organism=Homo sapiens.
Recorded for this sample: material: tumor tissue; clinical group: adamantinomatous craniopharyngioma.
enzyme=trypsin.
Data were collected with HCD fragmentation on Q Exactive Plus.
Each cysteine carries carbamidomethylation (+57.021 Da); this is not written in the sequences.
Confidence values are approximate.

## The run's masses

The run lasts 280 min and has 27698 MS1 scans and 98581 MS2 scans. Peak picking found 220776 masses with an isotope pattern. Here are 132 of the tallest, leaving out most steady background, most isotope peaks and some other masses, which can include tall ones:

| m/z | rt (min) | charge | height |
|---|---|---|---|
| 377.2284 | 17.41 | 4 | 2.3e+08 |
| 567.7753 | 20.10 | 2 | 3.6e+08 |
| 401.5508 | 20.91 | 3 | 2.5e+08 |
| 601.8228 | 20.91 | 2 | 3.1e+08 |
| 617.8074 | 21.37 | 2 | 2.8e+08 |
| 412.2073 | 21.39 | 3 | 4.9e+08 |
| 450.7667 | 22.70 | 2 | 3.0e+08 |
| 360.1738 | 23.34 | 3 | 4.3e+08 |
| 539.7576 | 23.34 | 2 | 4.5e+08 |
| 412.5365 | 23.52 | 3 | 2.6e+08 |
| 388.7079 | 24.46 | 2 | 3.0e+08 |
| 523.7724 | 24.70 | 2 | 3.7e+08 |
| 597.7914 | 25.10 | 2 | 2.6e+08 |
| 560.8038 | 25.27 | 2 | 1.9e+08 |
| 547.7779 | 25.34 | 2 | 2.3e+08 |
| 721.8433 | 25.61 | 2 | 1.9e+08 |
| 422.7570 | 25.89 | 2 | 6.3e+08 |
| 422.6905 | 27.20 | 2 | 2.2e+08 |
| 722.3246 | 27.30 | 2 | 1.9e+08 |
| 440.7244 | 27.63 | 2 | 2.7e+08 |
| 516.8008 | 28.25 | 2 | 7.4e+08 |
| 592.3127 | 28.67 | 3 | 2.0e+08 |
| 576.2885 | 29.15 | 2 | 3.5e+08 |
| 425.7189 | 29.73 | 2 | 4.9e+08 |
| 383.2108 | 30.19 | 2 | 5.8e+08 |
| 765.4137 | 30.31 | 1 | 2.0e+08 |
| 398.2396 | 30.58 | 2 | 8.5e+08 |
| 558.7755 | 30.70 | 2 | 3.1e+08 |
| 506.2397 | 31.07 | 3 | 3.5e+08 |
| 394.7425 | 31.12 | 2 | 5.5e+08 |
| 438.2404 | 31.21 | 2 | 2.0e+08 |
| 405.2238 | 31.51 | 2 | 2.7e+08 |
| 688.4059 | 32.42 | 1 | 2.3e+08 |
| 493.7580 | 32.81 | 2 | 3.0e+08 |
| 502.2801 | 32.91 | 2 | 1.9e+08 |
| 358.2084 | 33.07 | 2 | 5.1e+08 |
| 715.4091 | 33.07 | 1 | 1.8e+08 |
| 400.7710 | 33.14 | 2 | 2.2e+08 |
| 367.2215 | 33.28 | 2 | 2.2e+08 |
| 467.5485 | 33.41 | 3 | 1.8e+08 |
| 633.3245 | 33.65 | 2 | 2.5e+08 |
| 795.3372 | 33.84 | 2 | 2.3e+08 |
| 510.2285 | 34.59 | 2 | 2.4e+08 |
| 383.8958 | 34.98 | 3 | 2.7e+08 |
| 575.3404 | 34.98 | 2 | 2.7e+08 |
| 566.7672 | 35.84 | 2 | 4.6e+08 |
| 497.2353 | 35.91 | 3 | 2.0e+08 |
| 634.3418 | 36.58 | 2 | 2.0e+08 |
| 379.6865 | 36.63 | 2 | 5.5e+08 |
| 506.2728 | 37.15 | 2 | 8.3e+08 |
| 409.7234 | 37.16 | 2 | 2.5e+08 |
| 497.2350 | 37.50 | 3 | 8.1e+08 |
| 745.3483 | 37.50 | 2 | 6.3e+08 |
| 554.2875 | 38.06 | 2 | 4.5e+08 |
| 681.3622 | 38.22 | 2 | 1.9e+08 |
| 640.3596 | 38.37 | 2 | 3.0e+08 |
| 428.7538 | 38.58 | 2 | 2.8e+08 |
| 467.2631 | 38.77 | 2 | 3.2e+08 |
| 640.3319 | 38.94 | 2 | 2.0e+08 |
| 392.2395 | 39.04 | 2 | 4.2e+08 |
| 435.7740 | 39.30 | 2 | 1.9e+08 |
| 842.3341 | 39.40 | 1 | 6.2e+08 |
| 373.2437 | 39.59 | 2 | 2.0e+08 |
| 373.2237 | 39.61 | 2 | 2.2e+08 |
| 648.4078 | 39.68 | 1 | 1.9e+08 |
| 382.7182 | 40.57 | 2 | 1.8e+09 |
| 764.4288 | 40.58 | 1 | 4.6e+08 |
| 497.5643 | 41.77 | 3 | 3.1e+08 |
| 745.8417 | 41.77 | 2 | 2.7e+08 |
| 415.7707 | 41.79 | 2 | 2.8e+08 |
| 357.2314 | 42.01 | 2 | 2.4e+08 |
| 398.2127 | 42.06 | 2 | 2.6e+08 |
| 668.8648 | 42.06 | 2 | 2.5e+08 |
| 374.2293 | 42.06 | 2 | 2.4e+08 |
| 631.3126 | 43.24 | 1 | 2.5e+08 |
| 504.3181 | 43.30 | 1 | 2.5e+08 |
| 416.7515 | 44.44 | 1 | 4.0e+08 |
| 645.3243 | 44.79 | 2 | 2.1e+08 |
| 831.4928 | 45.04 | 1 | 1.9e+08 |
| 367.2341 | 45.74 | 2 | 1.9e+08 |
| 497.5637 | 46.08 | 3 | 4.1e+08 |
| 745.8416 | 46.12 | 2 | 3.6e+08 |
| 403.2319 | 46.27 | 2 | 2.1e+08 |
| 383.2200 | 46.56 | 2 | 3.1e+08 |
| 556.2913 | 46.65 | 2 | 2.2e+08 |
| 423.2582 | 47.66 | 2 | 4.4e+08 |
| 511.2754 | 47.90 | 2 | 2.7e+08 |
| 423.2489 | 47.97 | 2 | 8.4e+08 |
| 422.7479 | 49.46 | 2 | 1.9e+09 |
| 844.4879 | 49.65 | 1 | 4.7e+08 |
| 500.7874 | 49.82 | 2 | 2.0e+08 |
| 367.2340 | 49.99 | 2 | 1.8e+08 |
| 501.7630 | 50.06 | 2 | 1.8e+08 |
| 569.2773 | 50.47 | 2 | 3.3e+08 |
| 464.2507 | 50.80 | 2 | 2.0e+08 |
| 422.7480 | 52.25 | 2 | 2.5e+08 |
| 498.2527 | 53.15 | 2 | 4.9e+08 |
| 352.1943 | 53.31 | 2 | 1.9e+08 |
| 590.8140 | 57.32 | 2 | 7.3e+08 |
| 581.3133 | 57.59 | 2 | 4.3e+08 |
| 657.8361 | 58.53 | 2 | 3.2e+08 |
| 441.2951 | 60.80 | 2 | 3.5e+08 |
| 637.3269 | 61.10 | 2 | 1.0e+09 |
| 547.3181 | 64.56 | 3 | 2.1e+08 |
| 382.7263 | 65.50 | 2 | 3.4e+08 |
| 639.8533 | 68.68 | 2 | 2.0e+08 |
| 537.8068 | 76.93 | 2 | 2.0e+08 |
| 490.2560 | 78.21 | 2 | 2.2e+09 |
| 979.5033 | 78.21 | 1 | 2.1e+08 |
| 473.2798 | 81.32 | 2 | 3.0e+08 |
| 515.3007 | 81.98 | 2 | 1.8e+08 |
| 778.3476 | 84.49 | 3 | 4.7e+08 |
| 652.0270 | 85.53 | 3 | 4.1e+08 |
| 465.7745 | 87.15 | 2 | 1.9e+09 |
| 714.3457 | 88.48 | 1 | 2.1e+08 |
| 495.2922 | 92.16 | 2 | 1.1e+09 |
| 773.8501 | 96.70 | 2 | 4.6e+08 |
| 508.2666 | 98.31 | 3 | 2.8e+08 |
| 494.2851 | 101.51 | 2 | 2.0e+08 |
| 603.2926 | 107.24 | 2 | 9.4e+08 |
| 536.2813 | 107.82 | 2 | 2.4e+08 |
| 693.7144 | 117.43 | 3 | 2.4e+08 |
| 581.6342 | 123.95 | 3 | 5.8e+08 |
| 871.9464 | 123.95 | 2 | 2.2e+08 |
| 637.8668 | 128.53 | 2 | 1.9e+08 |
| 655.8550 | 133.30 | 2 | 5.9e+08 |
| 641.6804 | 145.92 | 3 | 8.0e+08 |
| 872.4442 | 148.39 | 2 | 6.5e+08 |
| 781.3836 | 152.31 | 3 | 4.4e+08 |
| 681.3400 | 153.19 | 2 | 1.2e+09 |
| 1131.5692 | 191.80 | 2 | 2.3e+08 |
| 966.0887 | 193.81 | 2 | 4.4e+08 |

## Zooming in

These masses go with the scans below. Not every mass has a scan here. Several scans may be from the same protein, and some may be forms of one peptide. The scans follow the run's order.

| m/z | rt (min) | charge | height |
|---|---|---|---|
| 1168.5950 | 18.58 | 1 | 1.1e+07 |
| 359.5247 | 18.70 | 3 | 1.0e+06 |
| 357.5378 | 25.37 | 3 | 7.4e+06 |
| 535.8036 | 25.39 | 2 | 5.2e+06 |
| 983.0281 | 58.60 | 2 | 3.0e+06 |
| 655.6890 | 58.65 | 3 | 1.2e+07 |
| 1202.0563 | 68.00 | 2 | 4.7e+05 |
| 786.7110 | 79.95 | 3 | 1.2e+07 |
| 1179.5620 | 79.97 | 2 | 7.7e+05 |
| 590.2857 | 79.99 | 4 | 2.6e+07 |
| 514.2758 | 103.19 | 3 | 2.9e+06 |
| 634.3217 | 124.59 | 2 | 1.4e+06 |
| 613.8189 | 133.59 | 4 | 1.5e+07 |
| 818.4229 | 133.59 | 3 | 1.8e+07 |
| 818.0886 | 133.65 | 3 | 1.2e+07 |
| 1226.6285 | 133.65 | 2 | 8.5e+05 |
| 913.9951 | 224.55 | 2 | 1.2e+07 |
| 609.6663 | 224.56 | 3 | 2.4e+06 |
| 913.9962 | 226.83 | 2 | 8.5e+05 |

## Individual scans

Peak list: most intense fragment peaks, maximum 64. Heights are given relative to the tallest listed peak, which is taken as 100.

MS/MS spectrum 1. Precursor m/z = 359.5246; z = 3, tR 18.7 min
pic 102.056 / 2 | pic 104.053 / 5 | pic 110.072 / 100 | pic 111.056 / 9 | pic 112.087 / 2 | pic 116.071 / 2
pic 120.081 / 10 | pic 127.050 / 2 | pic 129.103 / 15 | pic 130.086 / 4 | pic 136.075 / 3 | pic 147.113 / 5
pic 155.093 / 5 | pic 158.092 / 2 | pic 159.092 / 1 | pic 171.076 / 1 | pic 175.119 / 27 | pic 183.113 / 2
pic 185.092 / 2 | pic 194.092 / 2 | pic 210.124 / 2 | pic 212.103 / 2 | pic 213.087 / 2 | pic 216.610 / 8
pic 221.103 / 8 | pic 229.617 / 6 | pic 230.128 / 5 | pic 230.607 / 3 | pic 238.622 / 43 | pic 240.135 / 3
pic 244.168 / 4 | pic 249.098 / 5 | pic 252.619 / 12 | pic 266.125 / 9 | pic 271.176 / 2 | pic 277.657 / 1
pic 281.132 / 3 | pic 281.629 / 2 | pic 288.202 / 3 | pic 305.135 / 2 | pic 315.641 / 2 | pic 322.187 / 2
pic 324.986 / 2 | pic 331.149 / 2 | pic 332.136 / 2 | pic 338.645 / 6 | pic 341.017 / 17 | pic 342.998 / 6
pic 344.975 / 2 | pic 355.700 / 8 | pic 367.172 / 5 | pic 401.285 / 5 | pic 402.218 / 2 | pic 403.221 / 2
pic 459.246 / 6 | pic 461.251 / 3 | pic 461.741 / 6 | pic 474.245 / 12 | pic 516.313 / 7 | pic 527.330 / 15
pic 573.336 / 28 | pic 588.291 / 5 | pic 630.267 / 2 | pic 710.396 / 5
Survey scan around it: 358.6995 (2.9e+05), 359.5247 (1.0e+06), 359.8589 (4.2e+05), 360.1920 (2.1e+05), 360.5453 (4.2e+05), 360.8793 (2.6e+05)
Fragment ions: y(1) = 175.12; y(2) = 288.20; y(3) = 401.29; y(4) = 516.31; y(5) = 573.34; y(6) = 710.40; y(6)²⁺ = 355.70; b(2) = 266.13; b(3) = 367.17; b(4)²⁺ = 252.62; b(5)²⁺ = 281.13; b(6)²⁺ = 338.65; y(1)-NH3 = 158.09; y(2)-NH3 = 271.18; y(8)-H2O²⁺ = 461.25; y(8)-NH3²⁺ = 461.74; b(2)-NH3 = 249.10; imm H = 110.07; imm R-NH3 = 112.09
Putative peptide: HQTHGS(fo)LLR (confidence 0.90)
From: Basement membrane-specific heparan sulfate proteoglycan core protein (HSPG2, P98160)

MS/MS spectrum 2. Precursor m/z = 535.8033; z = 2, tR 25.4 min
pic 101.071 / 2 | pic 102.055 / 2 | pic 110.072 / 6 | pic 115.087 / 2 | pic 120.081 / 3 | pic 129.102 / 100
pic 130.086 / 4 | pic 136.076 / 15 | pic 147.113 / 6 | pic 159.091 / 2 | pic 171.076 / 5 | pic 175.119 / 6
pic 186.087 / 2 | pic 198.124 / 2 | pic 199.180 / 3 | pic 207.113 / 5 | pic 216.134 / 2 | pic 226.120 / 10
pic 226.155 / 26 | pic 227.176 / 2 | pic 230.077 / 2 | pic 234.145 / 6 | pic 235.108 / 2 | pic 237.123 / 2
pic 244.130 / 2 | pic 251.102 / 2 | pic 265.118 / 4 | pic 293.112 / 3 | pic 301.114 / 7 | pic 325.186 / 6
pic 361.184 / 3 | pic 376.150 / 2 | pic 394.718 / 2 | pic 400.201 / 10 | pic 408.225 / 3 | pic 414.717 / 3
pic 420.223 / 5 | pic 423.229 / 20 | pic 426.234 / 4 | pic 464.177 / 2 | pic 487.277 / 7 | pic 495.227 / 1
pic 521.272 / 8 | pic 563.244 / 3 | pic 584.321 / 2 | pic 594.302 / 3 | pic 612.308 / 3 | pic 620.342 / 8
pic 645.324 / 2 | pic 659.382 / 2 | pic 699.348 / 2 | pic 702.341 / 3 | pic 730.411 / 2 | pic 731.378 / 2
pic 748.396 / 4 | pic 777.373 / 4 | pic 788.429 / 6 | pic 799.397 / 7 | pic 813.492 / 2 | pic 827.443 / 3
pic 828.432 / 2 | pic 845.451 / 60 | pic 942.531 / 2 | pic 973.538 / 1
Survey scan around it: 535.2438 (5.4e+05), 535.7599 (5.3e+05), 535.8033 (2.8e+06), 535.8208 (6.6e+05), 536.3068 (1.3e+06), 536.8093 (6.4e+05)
Fragment ions: y(1) = 147.11; y(2) = 234.15; y(3) = 420.22; y(4) = 521.27; y(5) = 620.34; y(6) = 748.40; y(7) = 845.45; y(7)²⁺ = 423.23; y(8) = 973.54; y(8)²⁺ = 487.28; b(2) = 226.16; y(1)-H2O = 129.10; y(1)-NH3 = 130.09; y(2)-H2O = 216.13; y(6)-NH3 = 731.38; y(7)-H2O = 827.44; y(7)-NH3 = 828.43; y(7)-NH3²⁺ = 414.72; PQV internal = 325.19; PQVT internal = 426.23; PQVTWS internal = 699.35; imm Q = 101.07; imm W = 159.09
Putative peptide: PKPQVTWSK (confidence 0.99)
From: Basement membrane-specific heparan sulfate proteoglycan core protein (HSPG2, P98160)

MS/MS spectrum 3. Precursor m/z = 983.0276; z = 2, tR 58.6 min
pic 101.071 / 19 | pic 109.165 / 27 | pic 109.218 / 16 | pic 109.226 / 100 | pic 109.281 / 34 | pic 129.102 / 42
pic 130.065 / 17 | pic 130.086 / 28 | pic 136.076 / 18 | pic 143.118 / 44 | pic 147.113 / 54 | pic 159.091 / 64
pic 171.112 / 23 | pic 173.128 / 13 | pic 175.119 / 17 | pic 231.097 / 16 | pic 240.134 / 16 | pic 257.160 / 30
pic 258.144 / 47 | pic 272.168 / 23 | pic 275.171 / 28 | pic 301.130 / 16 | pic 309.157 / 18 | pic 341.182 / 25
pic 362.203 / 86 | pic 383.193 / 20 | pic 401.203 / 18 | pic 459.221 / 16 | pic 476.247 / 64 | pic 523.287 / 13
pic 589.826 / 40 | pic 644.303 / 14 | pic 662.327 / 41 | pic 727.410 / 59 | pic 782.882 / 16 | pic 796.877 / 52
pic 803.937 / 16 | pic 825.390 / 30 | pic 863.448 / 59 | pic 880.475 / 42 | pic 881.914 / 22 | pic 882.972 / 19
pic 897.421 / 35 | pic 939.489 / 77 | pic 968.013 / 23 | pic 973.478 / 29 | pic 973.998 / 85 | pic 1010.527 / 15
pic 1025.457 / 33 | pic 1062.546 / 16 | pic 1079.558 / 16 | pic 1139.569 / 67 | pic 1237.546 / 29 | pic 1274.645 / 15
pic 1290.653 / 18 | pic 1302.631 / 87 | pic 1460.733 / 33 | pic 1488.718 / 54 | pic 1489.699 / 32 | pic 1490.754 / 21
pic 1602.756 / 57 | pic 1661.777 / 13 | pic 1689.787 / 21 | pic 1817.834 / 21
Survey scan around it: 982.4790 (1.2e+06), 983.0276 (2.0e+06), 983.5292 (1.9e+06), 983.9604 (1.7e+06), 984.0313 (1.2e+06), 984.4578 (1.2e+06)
Fragment ions: y(1) = 175.12; y(2) = 272.17; y(8) = 880.48; y(11)²⁺ = 589.83; y(15)²⁺ = 803.94; y(17)²⁺ = 882.97; y(8)-NH3 = 863.45; y(10)-NH3 = 1062.55; y(12)-NH3 = 1290.65; b(4)-H2O = 341.18; a(2) = 173.13; imm Q = 101.07
Putative peptide: SISAVSLEVAQPGPSNRPR (confidence 0.90)
From: Basement membrane-specific heparan sulfate proteoglycan core protein (HSPG2, P98160)

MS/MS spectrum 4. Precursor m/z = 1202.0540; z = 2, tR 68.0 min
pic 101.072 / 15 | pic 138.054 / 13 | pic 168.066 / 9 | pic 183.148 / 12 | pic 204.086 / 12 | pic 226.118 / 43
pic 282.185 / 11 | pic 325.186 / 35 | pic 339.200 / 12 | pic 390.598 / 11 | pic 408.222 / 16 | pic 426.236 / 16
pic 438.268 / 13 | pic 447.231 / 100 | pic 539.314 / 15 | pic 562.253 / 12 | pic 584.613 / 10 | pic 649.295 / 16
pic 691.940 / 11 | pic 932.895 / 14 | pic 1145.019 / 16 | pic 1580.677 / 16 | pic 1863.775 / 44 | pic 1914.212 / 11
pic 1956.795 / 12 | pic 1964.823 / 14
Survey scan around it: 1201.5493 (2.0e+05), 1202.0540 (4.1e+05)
Fragment ions: y(5) = 447.23; y(6) = 562.25; y(7) = 649.30; y(15) = 1580.68; y(18) = 1863.78; y(19) = 1964.82; y(22)²⁺ = 1145.02; b(3) = 339.20; b(4) = 438.27; b(5) = 539.31; a(2) = 183.15; PQ internal = 226.12; PQV internal = 325.19; imm Q = 101.07
Putative peptide: IPQVTPADSGEYVCHVSN(deam)GAGSR selected as M+1 (confidence 0.55); something else (confidence 0.45)
From: Basement membrane-specific heparan sulfate proteoglycan core protein (HSPG2, P98160), if the peptide is right

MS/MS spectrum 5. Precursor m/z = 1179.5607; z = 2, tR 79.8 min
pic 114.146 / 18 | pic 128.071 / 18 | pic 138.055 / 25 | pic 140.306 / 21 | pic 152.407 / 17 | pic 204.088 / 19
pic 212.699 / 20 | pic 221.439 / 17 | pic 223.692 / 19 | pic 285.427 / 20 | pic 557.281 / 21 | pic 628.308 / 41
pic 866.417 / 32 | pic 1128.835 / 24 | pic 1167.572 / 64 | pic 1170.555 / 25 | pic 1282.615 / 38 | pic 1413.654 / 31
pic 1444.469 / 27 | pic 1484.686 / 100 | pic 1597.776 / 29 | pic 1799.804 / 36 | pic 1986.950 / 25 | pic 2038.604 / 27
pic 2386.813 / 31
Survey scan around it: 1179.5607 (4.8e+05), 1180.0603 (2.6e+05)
Fragment ions: y(5) = 557.28; y(6) = 628.31; y(8) = 866.42; y(11) = 1167.57; y(12) = 1282.62; y(13) = 1413.65; y(14) = 1484.69; y(15) = 1597.78; y(17) = 1799.80; precursor-H2O²⁺ = 1170.56
Putative peptide: MASVGLSDIAMDTTVTHATSHGR (confidence 0.90)
From: Basement membrane-specific heparan sulfate proteoglycan core protein (HSPG2, P98160)

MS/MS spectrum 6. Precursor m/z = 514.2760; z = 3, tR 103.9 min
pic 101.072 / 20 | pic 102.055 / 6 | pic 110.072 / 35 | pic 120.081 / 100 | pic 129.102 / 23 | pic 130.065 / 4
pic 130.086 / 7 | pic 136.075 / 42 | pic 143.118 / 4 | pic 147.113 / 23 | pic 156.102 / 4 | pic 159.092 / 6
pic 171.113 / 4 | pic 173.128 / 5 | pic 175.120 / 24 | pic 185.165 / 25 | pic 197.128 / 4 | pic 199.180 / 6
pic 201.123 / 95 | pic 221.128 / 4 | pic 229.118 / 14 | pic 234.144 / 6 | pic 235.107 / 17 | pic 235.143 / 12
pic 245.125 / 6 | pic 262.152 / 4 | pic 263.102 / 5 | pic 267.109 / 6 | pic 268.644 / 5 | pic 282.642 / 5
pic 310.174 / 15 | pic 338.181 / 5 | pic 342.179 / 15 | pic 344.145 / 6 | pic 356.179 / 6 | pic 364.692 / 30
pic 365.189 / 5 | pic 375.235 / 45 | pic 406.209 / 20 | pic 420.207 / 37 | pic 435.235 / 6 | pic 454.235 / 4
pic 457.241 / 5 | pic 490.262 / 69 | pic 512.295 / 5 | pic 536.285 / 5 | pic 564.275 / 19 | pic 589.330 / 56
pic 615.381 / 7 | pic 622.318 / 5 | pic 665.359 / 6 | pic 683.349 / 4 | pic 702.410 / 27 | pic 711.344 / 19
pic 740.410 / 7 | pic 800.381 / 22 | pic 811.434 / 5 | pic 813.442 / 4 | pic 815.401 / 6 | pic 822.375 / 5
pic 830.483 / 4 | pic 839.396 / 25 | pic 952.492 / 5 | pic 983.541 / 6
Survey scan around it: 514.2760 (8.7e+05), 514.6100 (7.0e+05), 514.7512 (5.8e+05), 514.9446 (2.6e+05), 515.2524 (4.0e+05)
Fragment ions: y(1) = 175.12; y(2) = 262.15; y(3) = 375.24; y(4) = 490.26; y(5) = 589.33; y(6) = 702.41; y(7) = 830.48; y(10)²⁺ = 622.32; b(4) = 435.24; b(5) = 564.28; b(5)²⁺ = 282.64; b(6) = 711.34; b(6)²⁺ = 356.18; b(7) = 839.40; b(7)²⁺ = 420.21; b(8) = 952.49; y(2)-NH3 = 245.13; y(7)-NH3 = 813.44; b(7)-NH3 = 822.38; a(5) = 536.29; a(6) = 683.35; SL-CO internal = 173.13; SL internal = 201.12; DL internal = 229.12; HE internal = 267.11; SLH internal = 338.18; imm Q = 101.07; imm E = 102.06; imm H = 110.07; imm F = 120.08
Putative peptide: PSLHEFQLVDLSR (confidence 0.99)
From: Basement membrane-specific heparan sulfate proteoglycan core protein (HSPG2, P98160)

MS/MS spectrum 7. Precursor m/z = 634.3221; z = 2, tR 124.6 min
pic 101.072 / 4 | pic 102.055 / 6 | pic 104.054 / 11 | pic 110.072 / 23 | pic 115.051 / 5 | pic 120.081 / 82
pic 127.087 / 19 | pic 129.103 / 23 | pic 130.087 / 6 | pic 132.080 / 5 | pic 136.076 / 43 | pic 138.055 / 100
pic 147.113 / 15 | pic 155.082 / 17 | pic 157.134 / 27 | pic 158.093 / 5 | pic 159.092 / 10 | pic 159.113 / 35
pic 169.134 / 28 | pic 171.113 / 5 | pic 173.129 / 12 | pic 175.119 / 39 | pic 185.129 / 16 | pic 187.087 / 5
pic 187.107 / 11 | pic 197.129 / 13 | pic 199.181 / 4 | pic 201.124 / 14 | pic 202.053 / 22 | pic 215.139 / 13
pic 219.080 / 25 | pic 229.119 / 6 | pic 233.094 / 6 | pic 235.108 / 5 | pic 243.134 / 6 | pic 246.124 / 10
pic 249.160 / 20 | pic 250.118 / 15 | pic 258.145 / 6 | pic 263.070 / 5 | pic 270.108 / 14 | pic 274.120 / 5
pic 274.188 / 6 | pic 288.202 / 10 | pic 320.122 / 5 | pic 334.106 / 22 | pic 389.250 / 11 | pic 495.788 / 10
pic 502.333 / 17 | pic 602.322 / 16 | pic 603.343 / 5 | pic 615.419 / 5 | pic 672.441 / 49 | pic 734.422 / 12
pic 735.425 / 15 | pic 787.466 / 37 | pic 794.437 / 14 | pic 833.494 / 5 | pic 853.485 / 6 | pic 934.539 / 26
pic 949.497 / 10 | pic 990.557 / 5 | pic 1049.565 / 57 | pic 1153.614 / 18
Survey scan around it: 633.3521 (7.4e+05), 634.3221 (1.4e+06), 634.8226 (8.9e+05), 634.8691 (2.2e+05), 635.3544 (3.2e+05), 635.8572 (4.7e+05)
Fragment ions: y(1) = 175.12; y(2) = 288.20; y(3) = 389.25; y(4) = 502.33; y(5) = 615.42; y(6) = 672.44; y(7) = 787.47; y(8) = 934.54; y(9) = 1049.57; b(2) = 219.08; b(3) = 334.11; y(1)-NH3 = 158.09; b(2)-CH4SO = 155.08; b(3)-CH4SO = 270.11; precursor-CH4SO²⁺ = 602.32; FN(deam)G internal = 320.12; imm M = 104.05; imm F = 120.08
Putative peptide: AM(ox)DFN(deam)GILTIR (confidence 0.99)
From: Basement membrane-specific heparan sulfate proteoglycan core protein (HSPG2, P98160)

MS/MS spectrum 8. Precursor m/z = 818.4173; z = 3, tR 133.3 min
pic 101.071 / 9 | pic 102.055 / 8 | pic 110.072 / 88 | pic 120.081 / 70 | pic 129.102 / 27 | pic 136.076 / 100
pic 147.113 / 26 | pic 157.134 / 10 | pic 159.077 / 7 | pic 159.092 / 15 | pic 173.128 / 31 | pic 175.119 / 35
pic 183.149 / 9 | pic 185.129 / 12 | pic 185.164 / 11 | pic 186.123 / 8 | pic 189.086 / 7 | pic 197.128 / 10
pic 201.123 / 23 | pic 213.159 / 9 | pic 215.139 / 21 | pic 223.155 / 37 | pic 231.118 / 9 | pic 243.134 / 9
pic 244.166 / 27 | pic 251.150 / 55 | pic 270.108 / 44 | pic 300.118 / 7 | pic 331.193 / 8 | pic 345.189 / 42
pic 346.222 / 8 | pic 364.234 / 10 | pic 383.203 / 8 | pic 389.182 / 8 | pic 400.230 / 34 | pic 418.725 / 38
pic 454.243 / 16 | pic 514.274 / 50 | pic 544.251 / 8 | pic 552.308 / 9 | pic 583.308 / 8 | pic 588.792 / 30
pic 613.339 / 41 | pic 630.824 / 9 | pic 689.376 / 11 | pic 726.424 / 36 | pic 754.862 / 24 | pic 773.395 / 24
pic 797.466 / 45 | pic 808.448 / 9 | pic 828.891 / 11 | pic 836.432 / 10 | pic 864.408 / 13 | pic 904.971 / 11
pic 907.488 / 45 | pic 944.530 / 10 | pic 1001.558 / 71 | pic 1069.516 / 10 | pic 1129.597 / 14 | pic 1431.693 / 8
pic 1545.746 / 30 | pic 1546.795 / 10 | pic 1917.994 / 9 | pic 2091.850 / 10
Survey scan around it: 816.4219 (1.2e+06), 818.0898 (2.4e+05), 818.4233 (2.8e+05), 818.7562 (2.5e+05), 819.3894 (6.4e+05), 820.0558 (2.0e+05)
Fragment ions: y(1) = 175.12; y(3) = 400.23; y(4) = 514.27; y(5) = 613.34; y(6) = 726.42; y(7) = 797.47; y(8) = 944.53; y(9) = 1001.56; y(10) = 1129.60; y(14)²⁺ = 773.40; b(2) = 251.15; b(3) = 364.23; b(5) = 552.31; b(6) = 689.38; b(6)²⁺ = 345.19; b(7) = 836.43; b(7)²⁺ = 418.73; b(8) = 907.49; b(8)²⁺ = 454.24; b(11)²⁺ = 588.79; b(14)²⁺ = 754.86; y(3)-NH3 = 383.20; y(13)-NH3 = 1431.69; b(3)-H2O = 346.22; a(2) = 223.16; a(7) = 808.45; AL-CO internal = 157.13; IS-CO internal = 173.13; AL internal = 185.13; LV-CO internal = 185.16; ST internal = 189.09; IS internal = 201.12; LV internal = 213.16; PGD internal = 270.11; imm Q = 101.07; imm H = 110.07; imm F = 120.08
Putative peptide: HLISTHFAPGDFQGFALVNPQR selected as M+1 (confidence 0.85); something else (confidence 0.15)
From: Basement membrane-specific heparan sulfate proteoglycan core protein (HSPG2, P98160)

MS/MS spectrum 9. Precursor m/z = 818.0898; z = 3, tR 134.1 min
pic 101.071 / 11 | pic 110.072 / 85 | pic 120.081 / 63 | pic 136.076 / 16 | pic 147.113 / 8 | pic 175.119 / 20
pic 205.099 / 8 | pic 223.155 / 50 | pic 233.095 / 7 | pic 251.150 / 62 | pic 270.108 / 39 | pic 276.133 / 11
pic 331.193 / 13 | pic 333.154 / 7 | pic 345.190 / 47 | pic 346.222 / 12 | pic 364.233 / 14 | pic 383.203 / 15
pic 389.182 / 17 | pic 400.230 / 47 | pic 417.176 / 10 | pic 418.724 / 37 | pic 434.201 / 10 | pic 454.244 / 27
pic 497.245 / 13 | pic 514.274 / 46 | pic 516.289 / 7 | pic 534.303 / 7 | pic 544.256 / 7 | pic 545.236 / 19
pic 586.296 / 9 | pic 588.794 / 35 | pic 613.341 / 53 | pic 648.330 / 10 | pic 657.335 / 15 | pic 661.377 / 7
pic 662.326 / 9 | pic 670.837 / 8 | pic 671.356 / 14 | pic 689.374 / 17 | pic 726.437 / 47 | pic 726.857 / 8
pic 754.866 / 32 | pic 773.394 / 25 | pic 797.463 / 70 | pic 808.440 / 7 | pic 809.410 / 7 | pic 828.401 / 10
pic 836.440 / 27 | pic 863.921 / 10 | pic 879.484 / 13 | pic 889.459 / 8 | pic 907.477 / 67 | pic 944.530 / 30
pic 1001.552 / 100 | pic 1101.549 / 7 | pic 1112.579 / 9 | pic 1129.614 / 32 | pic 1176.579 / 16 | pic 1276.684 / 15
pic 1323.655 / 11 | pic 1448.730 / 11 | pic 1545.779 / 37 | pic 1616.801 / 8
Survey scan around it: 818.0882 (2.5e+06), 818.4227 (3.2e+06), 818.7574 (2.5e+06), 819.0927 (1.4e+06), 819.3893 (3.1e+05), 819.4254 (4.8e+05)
Fragment ions: y(1) = 175.12; y(3) = 400.23; y(4) = 514.27; y(5) = 613.34; y(7) = 797.46; y(8) = 944.53; y(9) = 1001.55; y(10) = 1129.61; y(11) = 1276.68; y(13) = 1448.73; y(14) = 1545.78; y(14)²⁺ = 773.39; y(20)²⁺ = 1101.55; b(2) = 251.15; b(3) = 364.23; b(6) = 689.37; b(6)²⁺ = 345.19; b(7) = 836.44; b(7)²⁺ = 418.72; b(8) = 907.48; b(8)²⁺ = 454.24; b(11) = 1176.58; b(11)²⁺ = 588.79; b(12) = 1323.66; b(12)²⁺ = 662.33; b(14)²⁺ = 754.87; b(15)²⁺ = 828.40; b(16)²⁺ = 863.92; y(3)-NH3 = 383.20; y(4)-NH3 = 497.25; y(10)-NH3 = 1112.58; b(3)-H2O = 346.22; b(5)-H2O = 534.30; b(6)-H2O = 671.36; b(8)-H2O = 889.46; a(2) = 223.16; a(6) = 661.38; a(8) = 879.48; GF internal = 205.10; PGD internal = 270.11; FQ internal = 276.13; FQG internal = 333.15; PGDF internal = 417.18; PGDFQ internal = 545.24; imm Q = 101.07; imm H = 110.07; imm F = 120.08
Putative peptide: HLISTHFAPGDFQGFALVNPQR (confidence 0.99)
From: Basement membrane-specific heparan sulfate proteoglycan core protein (HSPG2, P98160)

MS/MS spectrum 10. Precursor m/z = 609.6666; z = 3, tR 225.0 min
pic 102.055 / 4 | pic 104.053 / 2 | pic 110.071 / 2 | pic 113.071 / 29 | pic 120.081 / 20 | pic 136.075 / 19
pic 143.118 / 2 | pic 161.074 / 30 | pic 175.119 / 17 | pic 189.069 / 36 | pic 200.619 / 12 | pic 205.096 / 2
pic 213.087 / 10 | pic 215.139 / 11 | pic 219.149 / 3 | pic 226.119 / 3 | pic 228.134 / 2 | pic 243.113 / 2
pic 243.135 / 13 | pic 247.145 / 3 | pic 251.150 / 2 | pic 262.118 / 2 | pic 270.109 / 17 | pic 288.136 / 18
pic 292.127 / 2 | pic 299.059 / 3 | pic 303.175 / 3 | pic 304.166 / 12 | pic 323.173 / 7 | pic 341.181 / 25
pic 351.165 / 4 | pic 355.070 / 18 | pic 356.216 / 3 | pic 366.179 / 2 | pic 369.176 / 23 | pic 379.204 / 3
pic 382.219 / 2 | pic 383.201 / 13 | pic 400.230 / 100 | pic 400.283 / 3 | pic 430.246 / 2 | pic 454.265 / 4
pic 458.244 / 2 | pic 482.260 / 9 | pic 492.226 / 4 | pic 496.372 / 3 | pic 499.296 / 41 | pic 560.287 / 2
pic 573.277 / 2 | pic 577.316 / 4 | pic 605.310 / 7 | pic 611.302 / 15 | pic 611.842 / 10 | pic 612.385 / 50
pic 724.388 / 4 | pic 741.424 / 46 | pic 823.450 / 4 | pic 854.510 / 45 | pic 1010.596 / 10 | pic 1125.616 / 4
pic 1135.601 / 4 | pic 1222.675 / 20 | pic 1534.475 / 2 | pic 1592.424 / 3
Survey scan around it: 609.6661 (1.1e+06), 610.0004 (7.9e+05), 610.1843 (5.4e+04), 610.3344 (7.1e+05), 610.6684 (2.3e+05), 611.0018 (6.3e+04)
Fragment ions: y(1) = 175.12; y(2) = 303.18; y(3) = 400.23; y(3)²⁺ = 200.62; y(4) = 499.30; y(5) = 612.39; y(6) = 741.42; y(7) = 854.51; y(9) = 1010.60; y(10) = 1125.62; y(11) = 1222.68; y(11)²⁺ = 611.84; b(2) = 189.07; b(3) = 288.14; b(5) = 492.23; b(6) = 605.31; y(3)-H2O = 382.22; y(3)-NH3 = 383.20; a(2) = 161.07; a(6) = 577.32; FG internal = 205.10; PD internal = 213.09; LE-CO internal = 215.14; VF-CO internal = 219.15; PQ internal = 226.12; LE internal = 243.14; VF internal = 247.15; PDG internal = 270.11; VFG internal = 304.17; LEL internal = 356.22; PDGV internal = 369.18; PDGVL internal = 482.26; PDGVLE internal = 611.30; imm E = 102.06; imm M = 104.05; imm F = 120.08
Putative peptide: GMVFGIPDGVLELVPQR (confidence 0.99)
From: Basement membrane-specific heparan sulfate proteoglycan core protein (HSPG2, P98160)

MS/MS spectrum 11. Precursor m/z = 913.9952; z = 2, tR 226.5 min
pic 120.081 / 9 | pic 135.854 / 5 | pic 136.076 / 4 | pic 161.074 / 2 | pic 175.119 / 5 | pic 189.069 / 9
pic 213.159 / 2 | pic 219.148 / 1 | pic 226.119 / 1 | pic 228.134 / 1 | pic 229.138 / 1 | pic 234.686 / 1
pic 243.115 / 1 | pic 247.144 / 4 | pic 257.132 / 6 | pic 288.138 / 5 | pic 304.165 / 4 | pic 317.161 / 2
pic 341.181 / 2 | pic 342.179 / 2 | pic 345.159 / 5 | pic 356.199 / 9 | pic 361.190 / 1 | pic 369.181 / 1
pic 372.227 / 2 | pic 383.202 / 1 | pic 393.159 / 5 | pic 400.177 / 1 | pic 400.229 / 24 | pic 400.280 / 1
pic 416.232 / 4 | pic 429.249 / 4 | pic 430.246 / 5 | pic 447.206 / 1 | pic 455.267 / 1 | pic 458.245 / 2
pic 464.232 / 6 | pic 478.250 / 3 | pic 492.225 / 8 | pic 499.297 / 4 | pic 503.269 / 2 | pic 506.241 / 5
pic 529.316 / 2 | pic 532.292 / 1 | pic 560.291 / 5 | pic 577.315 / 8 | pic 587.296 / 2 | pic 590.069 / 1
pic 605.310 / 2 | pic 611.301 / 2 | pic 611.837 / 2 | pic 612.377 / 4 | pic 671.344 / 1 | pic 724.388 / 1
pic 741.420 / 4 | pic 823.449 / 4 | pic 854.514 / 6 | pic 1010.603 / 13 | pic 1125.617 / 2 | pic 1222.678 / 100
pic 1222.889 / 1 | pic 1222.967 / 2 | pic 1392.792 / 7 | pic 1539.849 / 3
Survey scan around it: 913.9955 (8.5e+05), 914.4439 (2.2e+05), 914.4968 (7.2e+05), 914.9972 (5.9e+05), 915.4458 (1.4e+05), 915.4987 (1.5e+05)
The same neutral mass as scan 10, at another charge. Shared peaks include scan 10's y(4), y(5), y(6), y(7), y(9), y(10), y(11) and y(11)²⁺.
Fragment ions: y(1) = 175.12; y(3) = 400.23; y(4) = 499.30; y(5) = 612.38; y(6) = 741.42; y(7) = 854.51; y(9) = 1010.60; y(10) = 1125.62; y(11) = 1222.68; y(11)²⁺ = 611.84; y(13) = 1392.79; y(14) = 1539.85; b(2) = 189.07; b(3) = 288.14; b(5) = 492.23; b(6) = 605.31; y(3)-NH3 = 383.20; y(6)-NH3 = 724.39; b(6)-H2O = 587.30; a(2) = 161.07; a(5) = 464.23; a(6) = 577.32; VL internal = 213.16; VF-CO internal = 219.15; PQ internal = 226.12; VF internal = 247.14; VFG internal = 304.17; PDGVLE internal = 611.30; imm F = 120.08
Putative peptide: GMVFGIPDGVLELVPQR (confidence 0.99)
From: Basement membrane-specific heparan sulfate proteoglycan core protein (HSPG2, P98160)

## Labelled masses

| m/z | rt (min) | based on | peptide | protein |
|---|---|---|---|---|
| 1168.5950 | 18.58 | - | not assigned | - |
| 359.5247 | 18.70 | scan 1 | HQTHGS(fo)LLR | HSPG2 |
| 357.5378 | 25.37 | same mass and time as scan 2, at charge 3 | PKPQVTWSK | HSPG2 |
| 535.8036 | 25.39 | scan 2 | PKPQVTWSK | HSPG2 |
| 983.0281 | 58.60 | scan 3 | SISAVSLEVAQPGPSNRPR | HSPG2 |
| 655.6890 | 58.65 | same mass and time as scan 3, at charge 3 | SISAVSLEVAQPGPSNRPR | HSPG2 |
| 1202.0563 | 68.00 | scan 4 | IPQVTPADSGEYVCHVSN(deam)GAGSR selected as M+1 (uncertain) | HSPG2, if the peptide is right |
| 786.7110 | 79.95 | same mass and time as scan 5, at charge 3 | MASVGLSDIAMDTTVTHATSHGR | HSPG2 |
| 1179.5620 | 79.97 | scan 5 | MASVGLSDIAMDTTVTHATSHGR | HSPG2 |
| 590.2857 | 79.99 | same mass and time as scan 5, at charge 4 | MASVGLSDIAMDTTVTHATSHGR | HSPG2 |
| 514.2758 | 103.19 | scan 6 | PSLHEFQLVDLSR | HSPG2 |
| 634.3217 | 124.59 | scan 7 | AM(ox)DFN(deam)GILTIR | HSPG2 |
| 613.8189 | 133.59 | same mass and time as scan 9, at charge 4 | HLISTHFAPGDFQGFALVNPQR | HSPG2 |
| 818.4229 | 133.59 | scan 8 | HLISTHFAPGDFQGFALVNPQR selected as M+1 | HSPG2 |
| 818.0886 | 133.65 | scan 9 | HLISTHFAPGDFQGFALVNPQR | HSPG2 |
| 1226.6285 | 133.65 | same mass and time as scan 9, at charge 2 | HLISTHFAPGDFQGFALVNPQR | HSPG2 |
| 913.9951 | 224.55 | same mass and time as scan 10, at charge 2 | GMVFGIPDGVLELVPQR | HSPG2 |
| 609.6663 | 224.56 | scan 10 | GMVFGIPDGVLELVPQR | HSPG2 |
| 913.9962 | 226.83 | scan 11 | GMVFGIPDGVLELVPQR | HSPG2 |

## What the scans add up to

- Scans 1, 2, 3, 5, 6, 7, 8, 9, 10 and 11: 8 peptides of Basement membrane-specific heparan sulfate proteoglycan core protein (HSPG2, P98160). These scans cover residues 486-502, 575-587, 702-724, 1342-1363, 1505-1523, 1818-1828, 2196-2204 and 3516-3524 of its 4391 residues. Scan 4 may belong here too.